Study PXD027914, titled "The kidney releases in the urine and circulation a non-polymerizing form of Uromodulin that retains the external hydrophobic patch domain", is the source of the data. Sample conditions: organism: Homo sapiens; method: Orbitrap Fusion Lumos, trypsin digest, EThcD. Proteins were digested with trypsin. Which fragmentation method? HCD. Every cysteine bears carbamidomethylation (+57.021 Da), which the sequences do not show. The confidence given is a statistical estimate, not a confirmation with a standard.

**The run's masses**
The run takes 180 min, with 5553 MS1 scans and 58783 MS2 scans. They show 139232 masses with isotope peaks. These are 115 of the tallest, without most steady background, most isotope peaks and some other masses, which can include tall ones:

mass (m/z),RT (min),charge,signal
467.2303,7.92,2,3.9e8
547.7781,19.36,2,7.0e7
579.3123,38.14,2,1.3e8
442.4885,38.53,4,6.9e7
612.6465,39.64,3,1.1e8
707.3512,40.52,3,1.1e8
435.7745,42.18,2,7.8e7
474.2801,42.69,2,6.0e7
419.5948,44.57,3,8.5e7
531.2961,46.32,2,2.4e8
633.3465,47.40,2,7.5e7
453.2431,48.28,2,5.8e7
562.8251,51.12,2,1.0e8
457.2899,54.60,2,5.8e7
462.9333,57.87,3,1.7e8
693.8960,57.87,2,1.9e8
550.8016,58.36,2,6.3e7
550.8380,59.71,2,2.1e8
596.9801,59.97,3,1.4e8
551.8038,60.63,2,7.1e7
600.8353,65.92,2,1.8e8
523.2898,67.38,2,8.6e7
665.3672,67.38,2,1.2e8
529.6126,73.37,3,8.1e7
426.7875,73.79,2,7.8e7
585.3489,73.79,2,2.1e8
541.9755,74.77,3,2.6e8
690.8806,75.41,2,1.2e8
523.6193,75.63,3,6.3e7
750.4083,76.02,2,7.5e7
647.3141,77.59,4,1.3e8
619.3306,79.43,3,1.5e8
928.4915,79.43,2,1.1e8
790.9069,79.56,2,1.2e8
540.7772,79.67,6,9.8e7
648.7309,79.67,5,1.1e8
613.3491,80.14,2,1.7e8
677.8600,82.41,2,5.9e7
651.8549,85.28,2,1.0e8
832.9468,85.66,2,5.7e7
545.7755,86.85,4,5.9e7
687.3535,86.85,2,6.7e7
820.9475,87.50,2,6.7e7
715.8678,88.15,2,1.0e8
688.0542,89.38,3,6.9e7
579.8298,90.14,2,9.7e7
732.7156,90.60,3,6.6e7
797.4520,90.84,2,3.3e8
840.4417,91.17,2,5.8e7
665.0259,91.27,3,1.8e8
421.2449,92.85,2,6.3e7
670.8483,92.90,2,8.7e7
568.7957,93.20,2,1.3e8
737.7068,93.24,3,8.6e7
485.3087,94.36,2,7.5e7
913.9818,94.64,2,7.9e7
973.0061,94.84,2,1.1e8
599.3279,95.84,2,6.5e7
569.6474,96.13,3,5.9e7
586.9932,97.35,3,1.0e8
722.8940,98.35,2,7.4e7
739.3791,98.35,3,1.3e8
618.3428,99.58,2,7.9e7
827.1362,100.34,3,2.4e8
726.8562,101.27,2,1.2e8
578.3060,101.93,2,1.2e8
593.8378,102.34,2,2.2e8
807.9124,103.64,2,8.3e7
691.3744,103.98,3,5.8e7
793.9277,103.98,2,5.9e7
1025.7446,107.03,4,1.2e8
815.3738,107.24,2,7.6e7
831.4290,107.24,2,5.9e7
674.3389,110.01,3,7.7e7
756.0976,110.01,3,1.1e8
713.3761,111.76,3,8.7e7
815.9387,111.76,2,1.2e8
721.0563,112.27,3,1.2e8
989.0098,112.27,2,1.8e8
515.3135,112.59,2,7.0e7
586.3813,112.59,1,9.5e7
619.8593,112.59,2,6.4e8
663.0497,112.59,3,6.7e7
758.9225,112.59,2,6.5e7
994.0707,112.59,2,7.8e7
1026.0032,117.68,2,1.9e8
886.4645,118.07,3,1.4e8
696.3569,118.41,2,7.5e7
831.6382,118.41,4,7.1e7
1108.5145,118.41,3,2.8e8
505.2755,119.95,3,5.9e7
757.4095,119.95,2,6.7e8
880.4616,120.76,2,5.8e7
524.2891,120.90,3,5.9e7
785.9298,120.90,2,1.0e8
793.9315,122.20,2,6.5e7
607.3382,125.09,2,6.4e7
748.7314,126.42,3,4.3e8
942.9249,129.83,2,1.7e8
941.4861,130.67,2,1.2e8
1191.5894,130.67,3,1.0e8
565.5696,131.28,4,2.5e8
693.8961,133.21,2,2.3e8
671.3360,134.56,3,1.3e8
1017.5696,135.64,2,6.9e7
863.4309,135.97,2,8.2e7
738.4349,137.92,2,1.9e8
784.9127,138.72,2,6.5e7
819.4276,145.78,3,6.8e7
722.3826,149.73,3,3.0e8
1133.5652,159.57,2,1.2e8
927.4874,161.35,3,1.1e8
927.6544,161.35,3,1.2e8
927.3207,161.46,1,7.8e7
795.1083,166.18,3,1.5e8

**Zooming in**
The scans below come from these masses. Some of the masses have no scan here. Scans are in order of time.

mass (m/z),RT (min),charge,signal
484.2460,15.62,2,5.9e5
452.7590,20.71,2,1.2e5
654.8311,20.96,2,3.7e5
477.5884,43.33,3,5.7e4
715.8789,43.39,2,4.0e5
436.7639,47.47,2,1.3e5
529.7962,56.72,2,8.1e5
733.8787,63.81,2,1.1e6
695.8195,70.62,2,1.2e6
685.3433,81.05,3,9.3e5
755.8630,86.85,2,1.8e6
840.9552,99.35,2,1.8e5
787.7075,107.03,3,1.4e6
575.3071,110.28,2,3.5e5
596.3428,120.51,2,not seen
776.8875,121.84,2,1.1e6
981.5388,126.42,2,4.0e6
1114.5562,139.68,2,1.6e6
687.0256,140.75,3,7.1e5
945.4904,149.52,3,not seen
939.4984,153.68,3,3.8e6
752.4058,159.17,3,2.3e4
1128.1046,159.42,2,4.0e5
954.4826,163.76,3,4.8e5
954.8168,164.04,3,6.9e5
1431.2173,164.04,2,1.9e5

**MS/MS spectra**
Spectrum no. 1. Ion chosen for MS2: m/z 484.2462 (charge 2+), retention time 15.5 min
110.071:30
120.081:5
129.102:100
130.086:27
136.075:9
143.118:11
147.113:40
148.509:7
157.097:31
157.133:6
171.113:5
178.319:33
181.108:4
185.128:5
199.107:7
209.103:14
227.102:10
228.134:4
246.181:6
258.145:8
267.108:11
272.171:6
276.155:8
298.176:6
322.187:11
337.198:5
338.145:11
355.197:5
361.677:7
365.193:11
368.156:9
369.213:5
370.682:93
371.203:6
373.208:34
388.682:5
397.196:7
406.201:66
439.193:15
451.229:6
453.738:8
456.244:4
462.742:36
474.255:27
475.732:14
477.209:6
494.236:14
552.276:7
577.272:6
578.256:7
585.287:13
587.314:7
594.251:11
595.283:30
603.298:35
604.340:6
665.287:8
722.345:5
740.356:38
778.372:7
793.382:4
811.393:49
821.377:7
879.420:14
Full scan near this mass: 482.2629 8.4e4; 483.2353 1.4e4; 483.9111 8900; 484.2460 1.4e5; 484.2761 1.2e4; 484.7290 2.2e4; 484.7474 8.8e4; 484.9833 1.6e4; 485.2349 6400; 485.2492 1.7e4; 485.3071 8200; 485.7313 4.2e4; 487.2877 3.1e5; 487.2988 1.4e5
Best hit: [Carbamyl]-IAHETPEK
Reliability: very likely
Other possibilities: none
Labelled peaks: 110.071 [immonium H], 129.102 [a1+], 130.086 [y1-NH3+], 147.113 [y1+], 157.097 [b1+], 171.113 [internal TP-CO], 181.108 [internal AH-CO], 199.107 [internal TP], 209.103 [internal AH], 227.102 [internal PE], 228.134 [b2+], 258.145 [y2-H2O+], 267.108 [internal HE], 276.155 [y2+], 337.198 [a3+], 338.145 [internal AHE], 355.197 [y3-H2O+], 361.677 [y6-H2O++], 365.193 [b3+], 368.156 [internal HET], 370.682 [y6++], 373.208 [y3+], 397.196 [y7-H2O++], 406.201 [y7++], 439.193 [internal AHET], 456.244 [y4-H2O+], 474.255 [y4+], 475.732 [prec-NH3++], 494.236 [b4+], 577.272 [b5-H2O+], 585.287 [y5-H2O+], 595.283 [b5+], 603.298 [y5+], 722.345 [y6-H2O+], 740.356 [y6+], 793.382 [y7-H2O+], 811.393 [y7+], 821.377 [b7+]

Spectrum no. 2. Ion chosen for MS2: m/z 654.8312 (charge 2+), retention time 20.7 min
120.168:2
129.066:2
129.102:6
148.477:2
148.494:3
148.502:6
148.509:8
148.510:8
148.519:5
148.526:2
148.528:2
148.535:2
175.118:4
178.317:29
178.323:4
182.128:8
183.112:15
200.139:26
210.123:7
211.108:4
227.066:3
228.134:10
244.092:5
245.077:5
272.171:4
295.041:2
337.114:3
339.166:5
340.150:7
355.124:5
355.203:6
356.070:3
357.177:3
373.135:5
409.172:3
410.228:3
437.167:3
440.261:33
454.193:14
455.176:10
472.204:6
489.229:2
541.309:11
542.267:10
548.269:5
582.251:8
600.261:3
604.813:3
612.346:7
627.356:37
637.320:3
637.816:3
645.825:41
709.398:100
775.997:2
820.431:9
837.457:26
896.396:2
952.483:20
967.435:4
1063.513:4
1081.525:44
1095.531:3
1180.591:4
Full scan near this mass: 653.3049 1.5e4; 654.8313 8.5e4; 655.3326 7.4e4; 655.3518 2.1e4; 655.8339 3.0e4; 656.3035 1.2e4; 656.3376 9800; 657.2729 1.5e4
Best hit: QVEDQPATPAPR
Reliability: near certain
Other possibilities: none
Labelled peaks: 175.118 [y1+], 200.139 [a2+], 210.123 [b2-H2O+], 211.108 [b2-NH3+], 227.066 [internal ED-H2O], 228.134 [b2+], 244.092 [internal DQ], 245.077 [internal ED], 272.171 [y2+], 339.166 [b3-H2O+], 340.150 [b3-NH3+], 355.124 [internal EDQ-H2O], 355.203 [y7++], 357.177 [b3+], 373.135 [internal EDQ], 410.228 [y8-H2O++], 440.261 [y4+], 454.193 [b4-H2O+], 455.176 [b4-NH3+], 472.204 [b4+], 541.309 [y5+], 582.251 [b5-H2O+], 600.261 [b5+], 612.346 [y6+], 645.825 [prec-H2O++], 709.398 [y7+], 820.431 [y8-NH3+], 837.457 [y8+], 952.483 [y9+], 1063.513 [y10-H2O+], 1081.525 [y10+], 1180.591 [y11+]

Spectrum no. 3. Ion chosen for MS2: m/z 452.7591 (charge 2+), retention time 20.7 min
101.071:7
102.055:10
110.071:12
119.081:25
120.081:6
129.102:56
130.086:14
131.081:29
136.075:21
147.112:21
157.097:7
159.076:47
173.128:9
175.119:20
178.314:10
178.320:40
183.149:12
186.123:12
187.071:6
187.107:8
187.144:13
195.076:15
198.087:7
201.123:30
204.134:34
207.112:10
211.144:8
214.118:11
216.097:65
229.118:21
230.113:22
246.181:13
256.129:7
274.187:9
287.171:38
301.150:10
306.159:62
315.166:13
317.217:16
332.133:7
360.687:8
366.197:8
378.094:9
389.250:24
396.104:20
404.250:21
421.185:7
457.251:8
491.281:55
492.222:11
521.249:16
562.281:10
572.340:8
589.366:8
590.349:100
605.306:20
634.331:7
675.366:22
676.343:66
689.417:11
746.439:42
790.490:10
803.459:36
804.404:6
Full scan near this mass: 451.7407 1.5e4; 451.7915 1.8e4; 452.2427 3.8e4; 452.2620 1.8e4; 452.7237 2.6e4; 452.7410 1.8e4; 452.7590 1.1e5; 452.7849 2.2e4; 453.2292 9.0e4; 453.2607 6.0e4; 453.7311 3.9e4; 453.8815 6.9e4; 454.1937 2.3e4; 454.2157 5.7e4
Best hit: TGGVVSSLGK
Reliability: near certain
Other possibilities: none
Labelled peaks: 129.102 [y1-H2O+], 130.086 [y1-NH3+], 131.081 [a2+], 147.112 [y1+], 157.097 [internal GV], 159.076 [b2+], 173.128 [internal SL-CO], 186.123 [y2-H2O+], 187.107 [y2-NH3+], 198.087 [b3-H2O+], 201.123 [internal SL], 204.134 [y2+], 214.118 [internal GGV], 216.097 [b3+], 287.171 [a4+], 315.166 [b4+], 317.217 [y3+], 404.250 [y4+], 491.281 [y5+], 572.340 [y6-H2O+], 590.349 [y6+], 689.417 [y7+], 746.439 [y8+], 803.459 [y9+]

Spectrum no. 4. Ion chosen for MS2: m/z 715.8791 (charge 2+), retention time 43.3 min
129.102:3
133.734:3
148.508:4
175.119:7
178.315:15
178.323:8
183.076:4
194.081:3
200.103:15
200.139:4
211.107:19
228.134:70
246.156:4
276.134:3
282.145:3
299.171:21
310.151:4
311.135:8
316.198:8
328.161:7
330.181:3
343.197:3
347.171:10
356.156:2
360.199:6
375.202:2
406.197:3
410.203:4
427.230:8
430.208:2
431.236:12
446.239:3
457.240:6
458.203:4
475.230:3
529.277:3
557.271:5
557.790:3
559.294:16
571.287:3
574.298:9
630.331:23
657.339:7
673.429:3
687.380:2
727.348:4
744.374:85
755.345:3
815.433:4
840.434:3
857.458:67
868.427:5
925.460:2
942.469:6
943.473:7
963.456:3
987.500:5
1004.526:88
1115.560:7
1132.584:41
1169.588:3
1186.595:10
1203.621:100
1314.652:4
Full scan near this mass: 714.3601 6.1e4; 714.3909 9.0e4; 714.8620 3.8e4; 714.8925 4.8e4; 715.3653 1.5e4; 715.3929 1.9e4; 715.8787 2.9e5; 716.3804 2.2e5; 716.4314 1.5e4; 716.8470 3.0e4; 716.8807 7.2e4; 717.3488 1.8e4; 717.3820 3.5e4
Best hit: VQAQFINAQANAR
Reliability: near certain
Other possibilities: none
Labelled peaks: 175.119 [y1+], 200.103 [internal QA], 200.139 [a2+], 211.107 [b2-NH3+], 228.134 [b2+], 246.156 [y2+], 276.134 [internal QF], 282.145 [b3-NH3+], 299.171 [b3+], 328.161 [internal QAQ], 347.171 [internal AQF], 360.199 [y3+], 375.202 [internal FIN], 410.203 [b4-NH3+], 427.230 [b4+], 431.236 [y4+], 446.239 [internal FINA], 475.230 [internal QAQF], 557.271 [b5-NH3+], 559.294 [y5+], 574.298 [b5+], 630.331 [y6+], 687.380 [b6+], 727.348 [y7-NH3+], 744.374 [y7+], 840.434 [y8-NH3+], 857.458 [y8+], 987.500 [y9-NH3+], 1004.526 [y9+], 1115.560 [y10-NH3+], 1132.584 [y10+], 1186.595 [y11-NH3+], 1203.621 [y11+], 1314.652 [y12-NH3+]

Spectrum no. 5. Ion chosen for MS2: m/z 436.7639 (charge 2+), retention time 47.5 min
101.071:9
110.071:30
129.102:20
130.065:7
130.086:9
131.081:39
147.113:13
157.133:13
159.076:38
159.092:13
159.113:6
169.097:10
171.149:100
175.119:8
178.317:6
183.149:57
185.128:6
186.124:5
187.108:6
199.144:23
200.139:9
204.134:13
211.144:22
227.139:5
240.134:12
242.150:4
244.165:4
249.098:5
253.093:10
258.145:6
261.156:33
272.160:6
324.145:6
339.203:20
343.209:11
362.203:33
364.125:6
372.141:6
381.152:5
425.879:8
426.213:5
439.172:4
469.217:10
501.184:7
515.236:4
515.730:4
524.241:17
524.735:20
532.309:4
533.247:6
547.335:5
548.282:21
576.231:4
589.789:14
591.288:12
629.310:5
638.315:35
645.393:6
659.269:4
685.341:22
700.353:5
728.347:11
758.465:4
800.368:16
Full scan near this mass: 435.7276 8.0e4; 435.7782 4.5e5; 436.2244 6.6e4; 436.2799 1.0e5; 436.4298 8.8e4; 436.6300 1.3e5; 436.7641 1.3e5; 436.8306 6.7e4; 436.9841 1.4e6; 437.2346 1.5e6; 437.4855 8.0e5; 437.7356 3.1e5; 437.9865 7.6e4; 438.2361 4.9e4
Best hit: NIIAVASGK
Reliability: very likely
Other possibilities: none
Labelled peaks: 129.102 [y1-H2O+], 130.086 [y1-NH3+], 147.113 [y1+], 186.124 [y2-H2O+], 187.108 [y2-NH3+], 200.139 [a2+], 204.134 [y2+], 258.145 [y6-NH3++], 362.203 [y4+], 532.309 [y6+], 645.393 [y7+]

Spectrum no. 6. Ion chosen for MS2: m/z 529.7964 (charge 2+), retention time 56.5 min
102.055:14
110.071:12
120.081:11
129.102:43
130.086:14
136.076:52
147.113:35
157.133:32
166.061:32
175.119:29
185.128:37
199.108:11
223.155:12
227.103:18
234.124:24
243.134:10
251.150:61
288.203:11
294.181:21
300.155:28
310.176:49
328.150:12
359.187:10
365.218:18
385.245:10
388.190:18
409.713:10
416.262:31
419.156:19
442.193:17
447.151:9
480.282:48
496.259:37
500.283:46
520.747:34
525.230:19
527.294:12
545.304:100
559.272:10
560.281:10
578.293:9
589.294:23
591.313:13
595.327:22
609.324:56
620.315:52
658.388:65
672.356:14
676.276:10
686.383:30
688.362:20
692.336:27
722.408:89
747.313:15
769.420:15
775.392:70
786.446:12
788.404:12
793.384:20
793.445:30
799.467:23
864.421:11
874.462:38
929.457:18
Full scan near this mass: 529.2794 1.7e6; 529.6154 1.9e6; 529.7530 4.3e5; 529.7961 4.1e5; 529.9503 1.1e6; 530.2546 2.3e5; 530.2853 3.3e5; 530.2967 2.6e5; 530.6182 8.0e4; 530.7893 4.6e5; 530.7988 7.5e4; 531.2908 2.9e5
Best hit: ALVSVEDAVR
Reliability: very likely
Other possibilities: ALDTIEQLR (long shot)
Labelled peaks (first sequence): 102.055 [immonium E], 157.133 [a2+], 175.119 [y1+], 185.128 [b2+], 589.294 [y5+], 688.362 [y6+], 775.392 [y7+], 874.462 [y8+]
Probable second peptide in the scan: IHPETNTALEGLYK (3+), giving 147.113 [y1+], 251.150 [b2+], 310.176 [y2+], 480.282 [y4+], 578.293 [b5+], 609.324 [y5+], 692.336 [b6+], 722.408 [y6+], 793.384 [b7+], 793.445 [y7+], 864.421 [b8+]

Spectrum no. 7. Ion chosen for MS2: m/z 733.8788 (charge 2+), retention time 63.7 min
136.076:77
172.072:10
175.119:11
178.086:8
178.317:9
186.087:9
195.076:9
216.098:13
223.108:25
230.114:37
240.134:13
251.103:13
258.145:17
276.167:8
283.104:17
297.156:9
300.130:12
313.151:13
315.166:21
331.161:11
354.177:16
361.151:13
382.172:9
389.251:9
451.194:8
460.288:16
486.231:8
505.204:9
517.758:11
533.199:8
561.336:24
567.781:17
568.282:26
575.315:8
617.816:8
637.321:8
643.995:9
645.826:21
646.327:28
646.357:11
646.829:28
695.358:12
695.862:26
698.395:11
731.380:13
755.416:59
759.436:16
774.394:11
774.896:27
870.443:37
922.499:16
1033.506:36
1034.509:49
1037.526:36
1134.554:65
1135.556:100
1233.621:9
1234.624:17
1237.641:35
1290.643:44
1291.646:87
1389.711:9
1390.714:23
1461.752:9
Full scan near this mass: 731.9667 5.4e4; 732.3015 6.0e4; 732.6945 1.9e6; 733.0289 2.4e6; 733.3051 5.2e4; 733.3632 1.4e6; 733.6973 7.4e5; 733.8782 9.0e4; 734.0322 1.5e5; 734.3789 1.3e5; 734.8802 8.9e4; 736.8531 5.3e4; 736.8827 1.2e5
Best hit: TQTVDYIANNLSK
Reliability: near certain
Other possibilities: none
Labelled peaks: 136.076 [immonium Y], 230.114 [b2+], 300.130 [internal ANN], 313.151 [b3-H2O+], 315.166 [y6-NH3++], 331.161 [b3+], 575.315 [y5+], 646.357 [y6+], 759.436 [y7+], 922.499 [y8+], 1037.526 [y9+], 1233.621 [b11+], 1237.641 [y11+]
Probable second peptide in the scan: YSQGNVSAVGVTYDGHTALTR (3+), giving 175.119 [y1+], 251.103 [b2+], 276.167 [y2+], 389.251 [y3+], 460.288 [y4+], 561.336 [y5+], 698.395 [y6+], 755.416 [y7+], 870.443 [y8+], 1033.506 [y9+], 1134.554 [y10+], 1290.643 [y12+], 1389.711 [y13+]

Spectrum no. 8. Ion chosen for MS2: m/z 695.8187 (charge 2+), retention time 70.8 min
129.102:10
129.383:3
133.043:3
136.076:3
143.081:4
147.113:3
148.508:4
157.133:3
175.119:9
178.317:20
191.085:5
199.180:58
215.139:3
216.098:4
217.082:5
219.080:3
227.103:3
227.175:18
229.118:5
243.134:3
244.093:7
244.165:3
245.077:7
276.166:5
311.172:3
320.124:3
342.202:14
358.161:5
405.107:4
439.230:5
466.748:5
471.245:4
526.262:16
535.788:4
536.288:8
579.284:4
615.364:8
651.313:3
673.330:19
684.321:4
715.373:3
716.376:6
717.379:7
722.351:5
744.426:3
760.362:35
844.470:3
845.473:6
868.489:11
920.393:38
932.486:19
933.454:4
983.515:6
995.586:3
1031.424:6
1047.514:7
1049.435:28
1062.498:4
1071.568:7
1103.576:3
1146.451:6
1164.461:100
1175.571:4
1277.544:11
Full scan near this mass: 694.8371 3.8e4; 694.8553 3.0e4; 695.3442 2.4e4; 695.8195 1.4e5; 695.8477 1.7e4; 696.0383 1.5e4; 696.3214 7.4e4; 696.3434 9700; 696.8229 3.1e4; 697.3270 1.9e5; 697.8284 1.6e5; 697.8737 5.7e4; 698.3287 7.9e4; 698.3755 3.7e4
Best hit: LLDECSFSYTR
Reliability: very likely
Other possibilities: LIDECSFSYTR (long shot)
Labelled peaks (first sequence): 133.043 [immonium C(cam)], 136.076 [immonium Y], 175.119 [y1+], 199.180 [a2+], 217.082 [internal DE-CO], 227.175 [b2+], 229.118 [internal LD], 245.077 [internal DE], 276.166 [y2+], 342.202 [b3+], 358.161 [internal LDE], 405.107 [internal DEC], 439.230 [y3+], 471.245 [b4+], 526.262 [y4+], 673.330 [y5+], 760.362 [y6+], 920.393 [y7+], 1031.424 [y8-H2O+], 1049.435 [y8+], 1146.451 [y9-H2O+], 1164.461 [y9+], 1277.544 [y10+]

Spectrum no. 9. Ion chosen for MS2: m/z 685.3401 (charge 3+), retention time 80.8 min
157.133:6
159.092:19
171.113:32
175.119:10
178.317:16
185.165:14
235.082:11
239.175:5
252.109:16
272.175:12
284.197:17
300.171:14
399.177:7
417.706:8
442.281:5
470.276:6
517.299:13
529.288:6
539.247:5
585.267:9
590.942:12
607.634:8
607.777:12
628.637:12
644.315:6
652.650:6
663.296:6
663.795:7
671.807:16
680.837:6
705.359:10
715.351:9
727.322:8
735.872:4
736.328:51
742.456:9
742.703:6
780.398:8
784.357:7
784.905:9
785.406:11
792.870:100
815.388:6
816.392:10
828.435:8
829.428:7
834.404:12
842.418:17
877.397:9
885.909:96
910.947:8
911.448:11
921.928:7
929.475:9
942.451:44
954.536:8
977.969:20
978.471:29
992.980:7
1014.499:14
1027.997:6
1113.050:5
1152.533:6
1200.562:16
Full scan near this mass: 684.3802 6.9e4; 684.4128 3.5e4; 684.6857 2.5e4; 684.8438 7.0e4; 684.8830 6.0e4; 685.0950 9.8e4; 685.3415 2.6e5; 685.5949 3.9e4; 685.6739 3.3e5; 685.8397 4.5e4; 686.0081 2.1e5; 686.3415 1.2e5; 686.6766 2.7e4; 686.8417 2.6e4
Best hit: VALWLEQHQDMADRWR
Reliability: near certain
Other possibilities: none
Labelled peaks: 159.092 [immonium W], 171.113 [b2+], 175.119 [y1+], 272.175 [internal LW-CO], 284.197 [b3+], 300.171 [internal LW], 417.706 [y6++], 442.281 [a4+], 470.276 [b4+], 517.299 [y3+], 539.247 [y8++], 590.942 [y13+++], 607.777 [y9++], 628.637 [y14+++], 663.296 [y10-NH3++], 663.795 [y10-NH3++ M+1], 671.807 [y10++], 727.322 [y11-H2O++], 736.328 [y11++], 784.357 [y12-NH3++], 792.870 [y12++], 816.392 [y6-H2O+], 834.404 [y6+], 877.397 [y13-NH3++], 885.909 [y13++], 942.451 [y14++], 977.969 [y15++], 978.471 [y15++ M+1]

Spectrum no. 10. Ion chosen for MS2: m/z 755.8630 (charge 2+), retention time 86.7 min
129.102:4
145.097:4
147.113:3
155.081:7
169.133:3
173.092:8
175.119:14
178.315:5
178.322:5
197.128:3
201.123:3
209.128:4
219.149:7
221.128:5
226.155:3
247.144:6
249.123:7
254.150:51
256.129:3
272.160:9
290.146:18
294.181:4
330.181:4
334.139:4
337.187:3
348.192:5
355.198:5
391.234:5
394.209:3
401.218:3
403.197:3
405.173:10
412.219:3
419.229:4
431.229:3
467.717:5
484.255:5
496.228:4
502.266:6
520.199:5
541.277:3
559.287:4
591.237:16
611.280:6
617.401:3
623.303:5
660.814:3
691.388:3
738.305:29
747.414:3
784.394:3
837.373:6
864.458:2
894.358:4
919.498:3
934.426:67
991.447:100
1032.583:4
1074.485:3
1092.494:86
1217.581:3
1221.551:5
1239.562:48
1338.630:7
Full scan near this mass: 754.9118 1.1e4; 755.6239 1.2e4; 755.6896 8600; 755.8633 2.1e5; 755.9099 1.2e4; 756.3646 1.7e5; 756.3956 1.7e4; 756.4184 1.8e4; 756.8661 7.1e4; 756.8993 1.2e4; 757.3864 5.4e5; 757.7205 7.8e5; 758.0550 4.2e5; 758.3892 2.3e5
Best hit: ATVFTGPVFADDDR
Reliability: near certain
Other possibilities: none
Labelled peaks: 145.097 [a2+], 155.081 [b2-H2O+], 169.133 [internal PV-CO], 173.092 [b2+], 175.119 [y1+], 197.128 [internal PV], 201.123 [internal TV], 219.149 [internal VF-CO], 221.128 [internal FT-CO], 247.144 [internal VF], 249.123 [internal FT], 254.150 [b3-H2O+], 256.129 [internal TGP], 272.160 [b3+], 290.146 [y2+], 330.181 [internal TVF-H2O], 334.139 [internal FAD], 348.192 [internal TVF], 355.198 [internal TGPV], 391.234 [a4+], 401.218 [b4-H2O+], 403.197 [internal FTGP], 405.173 [y3+], 419.229 [b4+], 467.717 [y8++], 496.228 [y9++], 502.266 [b5-H2O+], 520.199 [y4+], 559.287 [b6-H2O+], 591.237 [y5+], 611.280 [y11-H2O++], 660.814 [y12-H2O++], 738.305 [y6+], 837.373 [y7+], 934.426 [y8+], 991.447 [y9+], 1074.485 [y10-H2O+], 1092.494 [y10+], 1221.551 [y11-H2O+], 1239.562 [y11+], 1338.630 [y12+]

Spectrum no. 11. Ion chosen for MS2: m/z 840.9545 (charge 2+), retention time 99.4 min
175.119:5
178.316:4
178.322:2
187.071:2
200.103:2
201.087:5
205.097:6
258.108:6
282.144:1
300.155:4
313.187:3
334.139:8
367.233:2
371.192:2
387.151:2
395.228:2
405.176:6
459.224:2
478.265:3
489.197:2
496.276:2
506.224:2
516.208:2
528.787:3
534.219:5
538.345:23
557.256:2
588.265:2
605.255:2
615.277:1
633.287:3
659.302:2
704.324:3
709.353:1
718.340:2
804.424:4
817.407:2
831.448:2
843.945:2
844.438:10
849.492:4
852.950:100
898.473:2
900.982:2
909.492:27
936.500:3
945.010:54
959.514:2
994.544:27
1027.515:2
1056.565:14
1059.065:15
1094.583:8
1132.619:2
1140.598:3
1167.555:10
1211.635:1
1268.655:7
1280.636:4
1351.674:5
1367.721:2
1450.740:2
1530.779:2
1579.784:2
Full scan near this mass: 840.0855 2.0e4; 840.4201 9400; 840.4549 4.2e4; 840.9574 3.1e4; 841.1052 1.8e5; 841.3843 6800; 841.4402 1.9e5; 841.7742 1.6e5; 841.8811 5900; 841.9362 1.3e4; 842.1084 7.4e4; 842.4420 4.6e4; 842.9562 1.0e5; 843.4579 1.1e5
Best hit: QALVGALEDLSTHGIR with an M+1 precursor
Reliability: likely
Other possibilities: none
Labelled peaks: 175.119 [y1+], 200.103 [b2+], 313.187 [b3+], 395.228 [b4-NH3+], 831.448 [prec-H2O++], 898.473 [y8+], 1027.515 [y9+], 1140.598 [y10+], 1211.635 [y11+], 1268.655 [y12+], 1367.721 [y13+]

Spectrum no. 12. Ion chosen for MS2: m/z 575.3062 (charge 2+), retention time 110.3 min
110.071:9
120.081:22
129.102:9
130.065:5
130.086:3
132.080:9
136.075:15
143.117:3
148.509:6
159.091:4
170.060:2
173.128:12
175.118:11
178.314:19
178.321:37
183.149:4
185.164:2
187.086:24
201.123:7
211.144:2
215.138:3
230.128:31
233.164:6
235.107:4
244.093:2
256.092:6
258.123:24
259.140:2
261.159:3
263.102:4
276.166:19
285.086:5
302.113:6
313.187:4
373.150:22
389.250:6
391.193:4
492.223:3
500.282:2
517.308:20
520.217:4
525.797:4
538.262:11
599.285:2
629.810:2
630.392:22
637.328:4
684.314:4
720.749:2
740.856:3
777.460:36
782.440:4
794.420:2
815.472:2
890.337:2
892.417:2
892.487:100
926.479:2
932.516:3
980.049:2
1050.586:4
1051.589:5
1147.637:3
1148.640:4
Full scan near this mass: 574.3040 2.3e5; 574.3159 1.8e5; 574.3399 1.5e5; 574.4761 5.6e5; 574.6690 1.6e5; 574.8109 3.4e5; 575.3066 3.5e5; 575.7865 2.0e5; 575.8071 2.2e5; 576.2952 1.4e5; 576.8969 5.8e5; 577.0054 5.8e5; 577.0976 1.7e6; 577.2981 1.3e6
Best hit: AWDFIQLTR
Reliability: near certain
Other possibilities: none
Labelled peaks: 120.081 [immonium F], 159.091 [immonium W], 175.118 [y1+], 215.138 [internal LT], 230.128 [a2+], 233.164 [internal FI-CO], 235.107 [internal DF-CO], 258.123 [b2+], 259.140 [y2-NH3+], 261.159 [internal FI], 263.102 [internal DF], 276.166 [y2+], 302.113 [internal WD], 373.150 [b3+], 389.250 [y3+], 492.223 [a4+], 500.282 [y4-NH3+], 517.308 [y4+], 520.217 [b4+], 630.392 [y5+], 777.460 [y6+], 892.487 [y7+]

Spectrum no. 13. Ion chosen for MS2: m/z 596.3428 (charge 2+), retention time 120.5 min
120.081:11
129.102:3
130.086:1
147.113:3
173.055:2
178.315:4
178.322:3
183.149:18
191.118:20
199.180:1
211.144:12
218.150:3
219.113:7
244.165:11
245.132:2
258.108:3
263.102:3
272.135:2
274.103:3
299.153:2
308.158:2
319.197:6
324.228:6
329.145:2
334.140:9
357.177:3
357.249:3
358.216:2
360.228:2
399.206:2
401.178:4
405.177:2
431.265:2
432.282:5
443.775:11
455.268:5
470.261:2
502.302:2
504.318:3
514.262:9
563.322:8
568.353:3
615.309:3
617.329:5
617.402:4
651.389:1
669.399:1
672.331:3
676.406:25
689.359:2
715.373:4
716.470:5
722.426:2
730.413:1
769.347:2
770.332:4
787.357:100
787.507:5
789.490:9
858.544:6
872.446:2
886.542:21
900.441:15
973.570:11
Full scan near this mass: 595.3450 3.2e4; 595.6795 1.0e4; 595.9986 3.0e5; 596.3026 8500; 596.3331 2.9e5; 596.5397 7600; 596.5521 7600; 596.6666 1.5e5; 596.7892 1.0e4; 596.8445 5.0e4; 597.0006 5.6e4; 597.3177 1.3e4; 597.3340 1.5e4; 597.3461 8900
Best hit: AFDAAVIFLPK
Reliability: near certain
Other possibilities: none
Labelled peaks: 120.081 [immonium F], 129.102 [y1-H2O+], 130.086 [y1-NH3+], 147.113 [y1+], 191.118 [a2+], 219.113 [b2+], 244.165 [y2+], 258.108 [internal DAA], 334.140 [b3+], 357.177 [internal DAAV], 357.249 [y3+], 360.228 [internal VIF], 405.177 [b4+], 431.265 [internal AVIF], 504.318 [y4+], 617.402 [y5+], 716.470 [y6+], 787.507 [y7+], 858.544 [y8+], 973.570 [y9+]
Probable second peptide in the scan: RDELTGDIPIIMLTAK (3+), giving 218.150 [y2+], 272.135 [b2+], 319.197 [y3+], 401.178 [b3+], 432.282 [y4+], 514.262 [b4+], 563.322 [y5+], 615.309 [b5+], 672.331 [b6+], 676.406 [y6+], 787.357 [b7+], 789.490 [y7+], 886.542 [y8+], 900.441 [b8+]

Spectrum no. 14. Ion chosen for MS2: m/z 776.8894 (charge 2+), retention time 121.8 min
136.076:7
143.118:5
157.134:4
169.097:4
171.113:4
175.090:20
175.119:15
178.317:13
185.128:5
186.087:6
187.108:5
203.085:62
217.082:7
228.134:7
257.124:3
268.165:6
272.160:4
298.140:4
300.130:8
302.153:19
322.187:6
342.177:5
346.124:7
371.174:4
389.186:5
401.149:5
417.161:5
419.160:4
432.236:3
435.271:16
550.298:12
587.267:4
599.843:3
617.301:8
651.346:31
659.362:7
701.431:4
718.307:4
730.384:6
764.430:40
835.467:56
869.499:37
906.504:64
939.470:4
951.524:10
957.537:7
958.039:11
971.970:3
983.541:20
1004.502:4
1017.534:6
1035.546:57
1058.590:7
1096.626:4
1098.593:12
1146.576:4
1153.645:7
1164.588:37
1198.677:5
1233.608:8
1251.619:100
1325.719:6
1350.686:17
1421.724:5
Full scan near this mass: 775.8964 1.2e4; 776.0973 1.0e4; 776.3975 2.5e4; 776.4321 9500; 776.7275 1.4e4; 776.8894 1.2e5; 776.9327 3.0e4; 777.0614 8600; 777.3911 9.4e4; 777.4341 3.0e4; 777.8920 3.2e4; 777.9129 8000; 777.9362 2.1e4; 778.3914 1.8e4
Best hit: MAVSEEAALTDIFR
Reliability: near certain
Other possibilities: none
Labelled peaks: 143.118 [internal AV-CO], 157.134 [internal AL-CO], 169.097 [internal VS-H2O], 171.113 [internal AV], 175.090 [a2+], 175.119 [y1+], 185.128 [internal AL], 187.108 [internal VS], 203.085 [b2+], 217.082 [internal SE], 302.153 [b3+], 322.187 [y2+], 346.124 [internal SEE], 371.174 [b4-H2O+], 389.186 [b4+], 417.161 [internal SEEA], 435.271 [y3+], 550.298 [y4+], 651.346 [y5+], 718.307 [b7+], 764.430 [y6+], 835.467 [y7+], 906.504 [y8+], 1017.534 [y9-H2O+], 1035.546 [y9+], 1146.576 [y10-H2O+], 1164.588 [y10+], 1233.608 [y11-H2O+], 1251.619 [y11+], 1350.686 [y12+], 1421.724 [y13+]

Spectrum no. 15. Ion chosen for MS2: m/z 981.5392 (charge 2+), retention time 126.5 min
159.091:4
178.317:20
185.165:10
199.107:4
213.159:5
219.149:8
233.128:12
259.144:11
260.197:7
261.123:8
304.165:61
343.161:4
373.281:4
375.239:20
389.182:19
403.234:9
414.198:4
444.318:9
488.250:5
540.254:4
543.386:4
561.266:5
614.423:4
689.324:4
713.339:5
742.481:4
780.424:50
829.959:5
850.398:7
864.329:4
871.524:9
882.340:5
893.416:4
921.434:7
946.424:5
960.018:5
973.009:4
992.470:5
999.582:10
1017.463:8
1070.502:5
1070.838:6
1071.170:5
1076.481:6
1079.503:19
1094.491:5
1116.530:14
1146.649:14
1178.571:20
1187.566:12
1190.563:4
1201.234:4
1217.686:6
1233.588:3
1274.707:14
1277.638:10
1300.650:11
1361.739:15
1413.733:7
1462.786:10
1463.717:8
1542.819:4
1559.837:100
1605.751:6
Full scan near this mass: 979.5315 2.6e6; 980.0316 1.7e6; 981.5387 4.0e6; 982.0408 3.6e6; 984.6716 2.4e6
Best hit: VGFVPTSGAFQEQAVAIIK
Reliability: very likely
Other possibilities: none
Labelled peaks: 199.107 [internal PT], 260.197 [y2+], 304.165 [b3+], 343.161 [internal PTSG], 373.281 [y3+], 375.239 [a4+], 403.234 [b4+], 414.198 [internal PTSGA], 444.318 [y4+], 543.386 [y5+], 561.266 [internal PTSGAF], 614.423 [y6+], 742.481 [y7+], 780.424 [y15++], 829.959 [y16++], 871.524 [y8+], 999.582 [y9+], 1146.649 [y10+], 1217.686 [y11+], 1274.707 [y12+], 1361.739 [y13+], 1462.786 [y14+], 1542.819 [y15-NH3+], 1559.837 [y15+]

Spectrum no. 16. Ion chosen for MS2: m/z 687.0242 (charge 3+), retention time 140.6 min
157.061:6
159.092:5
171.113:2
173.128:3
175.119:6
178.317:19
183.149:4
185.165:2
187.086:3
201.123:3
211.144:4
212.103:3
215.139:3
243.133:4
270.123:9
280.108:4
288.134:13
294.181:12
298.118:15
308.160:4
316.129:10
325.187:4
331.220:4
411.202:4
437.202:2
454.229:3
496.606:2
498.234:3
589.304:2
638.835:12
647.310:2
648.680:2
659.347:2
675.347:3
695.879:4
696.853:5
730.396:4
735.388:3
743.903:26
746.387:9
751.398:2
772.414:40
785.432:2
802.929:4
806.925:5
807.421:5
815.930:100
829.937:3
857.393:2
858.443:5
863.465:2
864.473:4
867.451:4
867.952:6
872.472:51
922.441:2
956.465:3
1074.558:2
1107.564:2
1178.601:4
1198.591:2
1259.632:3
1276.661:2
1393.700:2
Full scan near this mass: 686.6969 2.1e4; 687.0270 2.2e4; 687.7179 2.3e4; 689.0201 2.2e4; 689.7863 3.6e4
Best hit: EWLSGPIGQFLLEEERR
Reliability: near certain
Other possibilities: none
Labelled peaks: 159.092 [immonium W], 171.113 [internal IG], 173.128 [internal LS-CO], 175.119 [y1+], 183.149 [internal PI-CO], 201.123 [internal LS], 211.144 [internal PI], 215.139 [internal LE-CO], 243.133 [internal LE], 288.134 [a2+], 298.118 [b2-H2O+], 316.129 [b2+], 331.220 [y2+], 411.202 [b3-H2O+], 498.234 [b4-H2O+], 589.304 [y4+], 638.835 [y10++], 735.388 [y12-NH3++], 743.903 [y12++], 772.414 [y13++], 806.925 [y14-H2O++], 807.421 [y14-NH3++], 815.930 [y14++], 863.465 [y15-H2O++], 872.472 [y15++], 1074.558 [y8-NH3+], 1259.632 [y10-NH3+], 1276.661 [y10+]
Probable second peptide in the scan: NPLELVDVADQLKDVDFK (3+), giving 212.103 [b2+], 294.181 [y2+], 325.187 [b3+], 454.229 [b4+], 751.398 [y6+], 1107.564 [y9+], 1178.601 [y10+]

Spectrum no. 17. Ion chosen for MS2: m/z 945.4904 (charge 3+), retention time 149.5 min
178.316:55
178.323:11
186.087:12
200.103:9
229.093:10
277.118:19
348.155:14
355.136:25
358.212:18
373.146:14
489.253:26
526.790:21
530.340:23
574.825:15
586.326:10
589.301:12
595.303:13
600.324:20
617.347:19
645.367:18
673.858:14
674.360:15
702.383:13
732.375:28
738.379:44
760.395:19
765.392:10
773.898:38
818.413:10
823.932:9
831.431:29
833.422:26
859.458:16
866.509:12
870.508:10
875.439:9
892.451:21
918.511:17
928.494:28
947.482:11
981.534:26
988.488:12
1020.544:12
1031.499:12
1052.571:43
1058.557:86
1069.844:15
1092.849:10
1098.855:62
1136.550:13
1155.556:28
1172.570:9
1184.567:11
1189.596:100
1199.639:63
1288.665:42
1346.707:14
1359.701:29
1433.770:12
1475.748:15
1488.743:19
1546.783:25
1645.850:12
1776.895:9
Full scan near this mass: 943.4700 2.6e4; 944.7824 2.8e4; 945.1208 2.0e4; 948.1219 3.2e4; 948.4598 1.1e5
Best hit: LASLREPVDAFFEAVMINADDAGVRK
Reliability: near certain
Other possibilities: none
Labelled peaks: 186.087 [internal NA], 277.118 [internal FE], 348.155 [internal FEA], 526.790 [b10++], 530.340 [y5+], 595.303 [y11++], 600.324 [b11++], 645.367 [y6+], 673.858 [b12++], 674.360 [b12++ M+1], 738.379 [b13++], 760.395 [y7+], 773.898 [b14++], 818.413 [y15++], 831.431 [y8+], 866.509 [b8+], 981.534 [b9+], 1052.571 [b10+], 1058.557 [y10+], 1172.570 [y11-NH3+], 1189.596 [y11+], 1199.639 [b11+], 1288.665 [y12+], 1346.707 [b12+], 1359.701 [y13+], 1475.748 [b13+], 1488.743 [y14+], 1546.783 [b14+], 1645.850 [b15+], 1776.895 [b16+]

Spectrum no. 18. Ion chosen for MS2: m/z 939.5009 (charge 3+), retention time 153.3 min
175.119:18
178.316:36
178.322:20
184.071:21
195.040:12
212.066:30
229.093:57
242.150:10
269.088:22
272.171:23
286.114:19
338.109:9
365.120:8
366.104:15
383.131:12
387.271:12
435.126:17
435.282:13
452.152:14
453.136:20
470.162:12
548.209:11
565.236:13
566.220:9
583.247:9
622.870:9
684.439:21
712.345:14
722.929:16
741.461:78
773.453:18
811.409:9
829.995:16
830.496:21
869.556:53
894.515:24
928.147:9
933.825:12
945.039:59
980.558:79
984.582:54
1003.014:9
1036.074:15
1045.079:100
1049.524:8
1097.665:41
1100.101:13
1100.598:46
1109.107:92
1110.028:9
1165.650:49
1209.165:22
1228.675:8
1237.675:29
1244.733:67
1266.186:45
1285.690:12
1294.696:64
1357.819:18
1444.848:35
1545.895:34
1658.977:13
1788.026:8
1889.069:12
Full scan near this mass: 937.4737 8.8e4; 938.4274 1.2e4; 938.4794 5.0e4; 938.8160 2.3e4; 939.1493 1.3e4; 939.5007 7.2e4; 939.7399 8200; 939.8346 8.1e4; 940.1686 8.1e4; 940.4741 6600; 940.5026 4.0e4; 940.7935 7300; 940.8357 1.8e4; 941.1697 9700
Best hit: NNGGGSLQEATELTSLFIDKGPTVLVR
Reliability: near certain
Other possibilities: none
Labelled peaks: 175.119 [y1+], 212.066 [b2-NH3+], 229.093 [b2+], 242.150 [internal LQ], 269.088 [b3-NH3+], 286.114 [b3+], 383.131 [b5-NH3+], 387.271 [y3+], 435.282 [y8++], 470.162 [b6-NH3+], 583.247 [b7-NH3+], 622.870 [y11++], 684.439 [y6+], 722.929 [y13++], 741.461 [y7+], 773.453 [y14++], 829.995 [y15++], 830.496 [y15++ M+1], 869.556 [y8+], 894.515 [y16++], 933.825 [prec-NH3+++], 945.039 [y17++], 980.558 [y18++], 984.582 [y9+], 1036.074 [y19-H2O++], 1045.079 [y19++], 1097.665 [y10+], 1100.101 [y20-H2O++], 1100.598 [y20-NH3++], 1109.107 [y20++], 1165.650 [y21++], 1209.165 [y22++], 1228.675 [y23-H2O++], 1237.675 [y23++], 1244.733 [y11+], 1266.186 [y24++], 1285.690 [y25-H2O++], 1294.696 [y25++], 1357.819 [y12+], 1444.848 [y13+], 1545.895 [y14+], 1658.977 [y15+], 1788.026 [y16+], 1889.069 [y17+]

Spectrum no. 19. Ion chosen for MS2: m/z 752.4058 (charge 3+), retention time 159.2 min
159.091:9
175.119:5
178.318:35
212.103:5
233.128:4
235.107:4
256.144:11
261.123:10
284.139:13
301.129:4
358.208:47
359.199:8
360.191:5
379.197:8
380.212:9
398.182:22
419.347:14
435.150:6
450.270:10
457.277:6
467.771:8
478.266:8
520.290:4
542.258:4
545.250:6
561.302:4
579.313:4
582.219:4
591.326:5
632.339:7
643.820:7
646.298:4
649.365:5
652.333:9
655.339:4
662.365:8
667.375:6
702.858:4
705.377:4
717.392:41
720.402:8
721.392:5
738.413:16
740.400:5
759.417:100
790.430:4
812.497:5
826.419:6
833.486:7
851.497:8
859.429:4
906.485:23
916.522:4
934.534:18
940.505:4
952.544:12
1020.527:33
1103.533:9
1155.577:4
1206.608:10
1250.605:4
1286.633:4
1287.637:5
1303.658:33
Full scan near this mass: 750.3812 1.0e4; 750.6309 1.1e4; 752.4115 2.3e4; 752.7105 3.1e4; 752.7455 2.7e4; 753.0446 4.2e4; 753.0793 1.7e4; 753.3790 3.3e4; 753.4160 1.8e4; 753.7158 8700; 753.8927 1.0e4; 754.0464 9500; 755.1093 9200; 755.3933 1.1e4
Best hit: QPIGVTAAITPWNFPAAMITR
Reliability: near certain
Other possibilities: none
Labelled peaks: 159.091 [immonium W], 175.119 [y1+], 256.144 [internal PW-CO], 284.139 [internal PW], 301.129 [internal WN], 379.197 [b4-NH3+], 380.212 [y7++], 398.182 [internal PWN], 478.266 [b5-NH3+], 520.290 [y4+], 545.250 [internal PWNF], 579.313 [b6-NH3+], 591.326 [y5+], 643.820 [y11-NH3++], 649.365 [b7-H2O+], 652.333 [y11++], 662.365 [y6+], 667.375 [b7+], 702.858 [y12++], 720.402 [b8-H2O+], 721.392 [b8-NH3+], 738.413 [b8+], 759.417 [y7+], 833.486 [b9-H2O+], 851.497 [b9+], 906.485 [y8+], 934.534 [b10-H2O+], 952.544 [b10+], 1020.527 [y9+], 1206.608 [y10+], 1286.633 [y11-NH3+], 1287.637 [y11-NH3+ M+1], 1303.658 [y11+]

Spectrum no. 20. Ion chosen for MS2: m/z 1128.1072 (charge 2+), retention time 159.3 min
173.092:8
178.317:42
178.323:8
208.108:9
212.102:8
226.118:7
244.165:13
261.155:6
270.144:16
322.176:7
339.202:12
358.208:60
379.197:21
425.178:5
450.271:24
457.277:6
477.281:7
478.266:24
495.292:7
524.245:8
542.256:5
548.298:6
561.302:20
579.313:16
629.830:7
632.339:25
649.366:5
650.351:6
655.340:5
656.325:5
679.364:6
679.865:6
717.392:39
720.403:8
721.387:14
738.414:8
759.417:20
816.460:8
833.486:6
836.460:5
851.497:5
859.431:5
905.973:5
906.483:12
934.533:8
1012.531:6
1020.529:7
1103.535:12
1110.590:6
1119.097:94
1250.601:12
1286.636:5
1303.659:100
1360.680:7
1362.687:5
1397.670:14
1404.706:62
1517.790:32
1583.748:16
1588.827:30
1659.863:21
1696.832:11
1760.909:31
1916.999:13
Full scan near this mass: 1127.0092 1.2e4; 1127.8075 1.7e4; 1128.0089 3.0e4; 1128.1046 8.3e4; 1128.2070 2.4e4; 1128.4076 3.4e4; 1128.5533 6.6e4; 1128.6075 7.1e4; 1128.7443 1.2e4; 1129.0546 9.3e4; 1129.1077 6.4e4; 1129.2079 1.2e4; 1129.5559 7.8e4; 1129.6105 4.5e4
The same neutral mass as scan 19, at another charge and at about the same time. The peaks in common include scan 19's b8+, b9+, y7+, y8+, y9+ and y11+.
Best hit: QPIGVTAAITPWNFPAAMITR
Reliability: near certain
Other possibilities: none
Labelled peaks: 173.092 [internal TA], 208.108 [b2-H2O+], 226.118 [b2+], 322.176 [b3-NH3+], 339.202 [b3+], 379.197 [b4-NH3+], 477.281 [b5-H2O+], 478.266 [b5-NH3+], 495.292 [b5+], 579.313 [b6-NH3+], 649.366 [b7-H2O+], 650.351 [b7-NH3+], 720.403 [b8-H2O+], 721.387 [b8-NH3+], 738.414 [b8+], 759.417 [y7+], 833.486 [b9-H2O+], 851.497 [b9+], 906.483 [y8+], 934.533 [b10-H2O+], 1020.529 [y9+], 1119.097 [prec-H2O++], 1286.636 [y11-NH3+], 1303.659 [y11+], 1404.706 [y12+], 1517.790 [y13+], 1588.827 [y14+], 1659.863 [y15+], 1760.909 [y16+], 1916.999 [y18+]

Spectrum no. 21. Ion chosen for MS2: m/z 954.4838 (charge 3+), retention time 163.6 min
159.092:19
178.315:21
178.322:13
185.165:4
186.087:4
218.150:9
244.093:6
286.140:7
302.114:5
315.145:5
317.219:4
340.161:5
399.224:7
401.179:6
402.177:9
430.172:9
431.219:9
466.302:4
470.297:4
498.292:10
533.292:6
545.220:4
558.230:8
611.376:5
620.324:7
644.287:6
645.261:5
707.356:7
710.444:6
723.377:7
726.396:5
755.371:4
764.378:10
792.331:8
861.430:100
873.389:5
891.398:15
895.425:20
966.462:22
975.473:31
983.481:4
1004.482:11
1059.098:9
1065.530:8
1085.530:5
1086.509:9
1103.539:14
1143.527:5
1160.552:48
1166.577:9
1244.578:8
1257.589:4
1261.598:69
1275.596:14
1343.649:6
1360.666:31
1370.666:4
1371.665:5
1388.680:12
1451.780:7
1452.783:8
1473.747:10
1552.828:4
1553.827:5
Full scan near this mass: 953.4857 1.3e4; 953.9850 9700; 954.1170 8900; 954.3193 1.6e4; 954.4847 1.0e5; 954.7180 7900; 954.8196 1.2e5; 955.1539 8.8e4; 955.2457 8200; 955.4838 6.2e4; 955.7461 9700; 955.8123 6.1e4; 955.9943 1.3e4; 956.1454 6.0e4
Best hit: GADWQSFVLVDGLLVTGQNPGSSSEVAK
Reliability: toss-up
Other possibilities: GADWQSFVIVDGLLVTGQNPGSSSEVAK (toss-up)
Labelled peaks (first sequence): 159.092 [immonium W], 186.087 [internal GQ], 218.150 [y2+], 244.093 [b3+], 286.140 [internal DGL], 302.114 [internal DW], 315.145 [internal WQ], 317.219 [y3+], 340.161 [internal QNP], 399.224 [internal DGLL], 401.179 [internal TGQN], 402.177 [a4+], 430.172 [b4+], 431.219 [y9++], 533.292 [y5+], 545.220 [internal PGSSSE], 558.230 [b5+], 620.324 [y6+], 645.261 [b6+], 707.356 [y7+], 764.378 [y8+], 792.331 [b7+], 861.430 [y9+], 873.389 [b8-H2O+], 891.398 [b8+], 975.473 [y10+], 1004.482 [b9+], 1085.530 [b10-H2O+], 1143.527 [y12-NH3+], 1160.552 [y12+], 1244.578 [y13-NH3+], 1257.589 [b12-H2O+], 1261.598 [y13+], 1275.596 [b12+], 1343.649 [y14-NH3+], 1360.666 [y14+], 1370.666 [b13-H2O+], 1371.665 [b13-NH3+], 1388.680 [b13+], 1473.747 [y15+]

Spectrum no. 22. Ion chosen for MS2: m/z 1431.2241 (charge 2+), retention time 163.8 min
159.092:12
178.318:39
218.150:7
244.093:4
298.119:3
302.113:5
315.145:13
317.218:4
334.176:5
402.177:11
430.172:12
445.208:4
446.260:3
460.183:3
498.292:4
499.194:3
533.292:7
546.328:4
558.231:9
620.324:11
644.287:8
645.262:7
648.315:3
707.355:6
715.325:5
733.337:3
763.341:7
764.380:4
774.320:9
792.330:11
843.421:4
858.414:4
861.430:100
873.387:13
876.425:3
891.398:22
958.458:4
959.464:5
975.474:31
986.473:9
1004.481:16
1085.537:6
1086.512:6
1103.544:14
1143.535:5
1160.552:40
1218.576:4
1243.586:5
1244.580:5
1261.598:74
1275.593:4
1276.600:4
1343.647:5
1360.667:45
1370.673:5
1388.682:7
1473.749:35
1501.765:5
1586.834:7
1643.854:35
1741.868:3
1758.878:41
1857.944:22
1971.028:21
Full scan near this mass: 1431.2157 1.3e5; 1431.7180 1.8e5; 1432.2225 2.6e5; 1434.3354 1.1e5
Best hit: GADWQSFVLVDGLLVTGQNPGSSSEVAK
Reliability: toss-up
Other possibilities: GADWQSFVIVDGLLVTGQNPGSSSEVAK (toss-up)
Labelled peaks (first sequence): 159.092 [immonium W], 218.150 [y2+], 244.093 [b3+], 302.113 [internal DW], 315.145 [internal WQ], 317.218 [y3+], 334.176 [internal SFV], 402.177 [a4+], 430.172 [b4+], 446.260 [y4+], 533.292 [y5+], 558.231 [b5+], 620.324 [y6+], 645.262 [b6+], 707.355 [y7+], 764.380 [y8+], 774.320 [b7-H2O+], 792.330 [b7+], 843.421 [y9-H2O+], 861.430 [y9+], 873.387 [b8-H2O+], 891.398 [b8+], 975.474 [y10+], 986.473 [b9-H2O+], 1004.481 [b9+], 1085.537 [b10-H2O+], 1103.544 [b10+], 1143.535 [y12-NH3+], 1160.552 [y12+], 1218.576 [b11+], 1243.586 [y13-H2O+], 1244.580 [y13-NH3+], 1261.598 [y13+], 1275.593 [b12+], 1276.600 [b12+ M+1], 1343.647 [y14-NH3+], 1360.667 [y14+], 1370.673 [b13-H2O+], 1388.682 [b13+], 1473.749 [y15+], 1501.765 [b14+], 1586.834 [y16+], 1643.854 [y17+], 1741.868 [b17-NH3+], 1857.944 [y19+], 1971.028 [y20+]

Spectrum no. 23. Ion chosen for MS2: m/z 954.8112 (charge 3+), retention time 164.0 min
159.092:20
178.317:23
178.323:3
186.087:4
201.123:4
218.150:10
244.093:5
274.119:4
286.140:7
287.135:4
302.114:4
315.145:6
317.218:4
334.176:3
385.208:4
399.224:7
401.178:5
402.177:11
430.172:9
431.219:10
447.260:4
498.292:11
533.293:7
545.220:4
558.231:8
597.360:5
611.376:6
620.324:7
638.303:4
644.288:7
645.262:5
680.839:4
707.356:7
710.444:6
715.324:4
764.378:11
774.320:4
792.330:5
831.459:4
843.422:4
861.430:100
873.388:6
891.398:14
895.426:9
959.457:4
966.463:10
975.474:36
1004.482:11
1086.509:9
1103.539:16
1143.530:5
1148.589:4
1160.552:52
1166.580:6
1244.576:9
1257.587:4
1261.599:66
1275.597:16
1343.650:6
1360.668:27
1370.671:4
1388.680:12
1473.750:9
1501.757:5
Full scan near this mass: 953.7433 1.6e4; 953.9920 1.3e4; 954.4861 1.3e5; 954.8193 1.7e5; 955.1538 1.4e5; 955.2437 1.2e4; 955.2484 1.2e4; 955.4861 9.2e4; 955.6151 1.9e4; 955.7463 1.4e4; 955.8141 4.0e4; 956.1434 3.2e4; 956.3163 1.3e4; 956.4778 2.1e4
Best hit: GADWQSFVLVDGLLVTGQNPGSSSEVAK with an M+1 precursor
Reliability: very likely
Other possibilities: none
Labelled peaks: 159.092 [immonium W], 186.087 [internal GQ], 201.123 [y2-NH3+], 218.150 [y2+], 244.093 [b3+], 274.119 [internal DW-CO], 286.140 [internal DGL], 287.135 [internal TGQ], 302.114 [internal DW], 315.145 [internal WQ], 317.218 [y3+], 334.176 [internal SFV], 385.208 [internal LVDG], 399.224 [internal DGLL], 401.178 [internal TGQN], 402.177 [a4+], 430.172 [b4+], 431.219 [y9++], 447.260 [internal SFVL], 533.293 [y5+], 545.220 [internal PGSSSE], 558.231 [b5+], 620.324 [y6+], 645.262 [b6+], 680.839 [y14++], 707.356 [y7+], 764.378 [y8+], 774.320 [b7-H2O+], 792.330 [b7+], 843.422 [y9-H2O+], 861.430 [y9+], 873.388 [b8-H2O+], 891.398 [b8+], 975.474 [y10+], 1004.482 [b9+], 1143.530 [y12-NH3+], 1160.552 [y12+], 1244.576 [y13-NH3+], 1257.587 [b12-H2O+], 1261.599 [y13+], 1275.597 [b12+], 1343.650 [y14-NH3+], 1360.668 [y14+], 1370.671 [b13-H2O+], 1388.680 [b13+], 1473.750 [y15+], 1501.757 [b14+]

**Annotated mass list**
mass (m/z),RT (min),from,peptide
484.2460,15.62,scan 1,[Carbamyl]-IAHETPEK
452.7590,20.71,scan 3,TGGVVSSLGK
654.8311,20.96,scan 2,QVEDQPATPAPR
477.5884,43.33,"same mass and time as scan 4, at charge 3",VQAQFINAQANAR
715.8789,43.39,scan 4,VQAQFINAQANAR
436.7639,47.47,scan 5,NIIAVASGK
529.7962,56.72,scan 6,ALVSVEDAVR
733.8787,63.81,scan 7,TQTVDYIANNLSK
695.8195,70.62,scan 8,LLDECSFSYTR
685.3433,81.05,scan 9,VALWLEQHQDMADRWR
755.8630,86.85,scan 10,ATVFTGPVFADDDR
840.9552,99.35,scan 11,QALVGALEDLSTHGIR with an M+1 precursor (uncertain)
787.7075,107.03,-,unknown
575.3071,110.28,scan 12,AWDFIQLTR
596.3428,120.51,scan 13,AFDAAVIFLPK
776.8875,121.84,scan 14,MAVSEEAALTDIFR
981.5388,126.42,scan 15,VGFVPTSGAFQEQAVAIIK
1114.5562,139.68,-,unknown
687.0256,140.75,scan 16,EWLSGPIGQFLLEEERR
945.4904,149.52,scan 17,LASLREPVDAFFEAVMINADDAGVRK
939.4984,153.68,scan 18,NNGGGSLQEATELTSLFIDKGPTVLVR
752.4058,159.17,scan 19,QPIGVTAAITPWNFPAAMITR
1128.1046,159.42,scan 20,QPIGVTAAITPWNFPAAMITR
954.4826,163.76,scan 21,GADWQSFVLVDGLLVTGQNPGSSSEVAK (I or L uncertain)
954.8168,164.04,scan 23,GADWQSFVLVDGLLVTGQNPGSSSEVAK with an M+1 precursor
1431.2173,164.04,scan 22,GADWQSFVLVDGLLVTGQNPGSSSEVAK (I or L uncertain)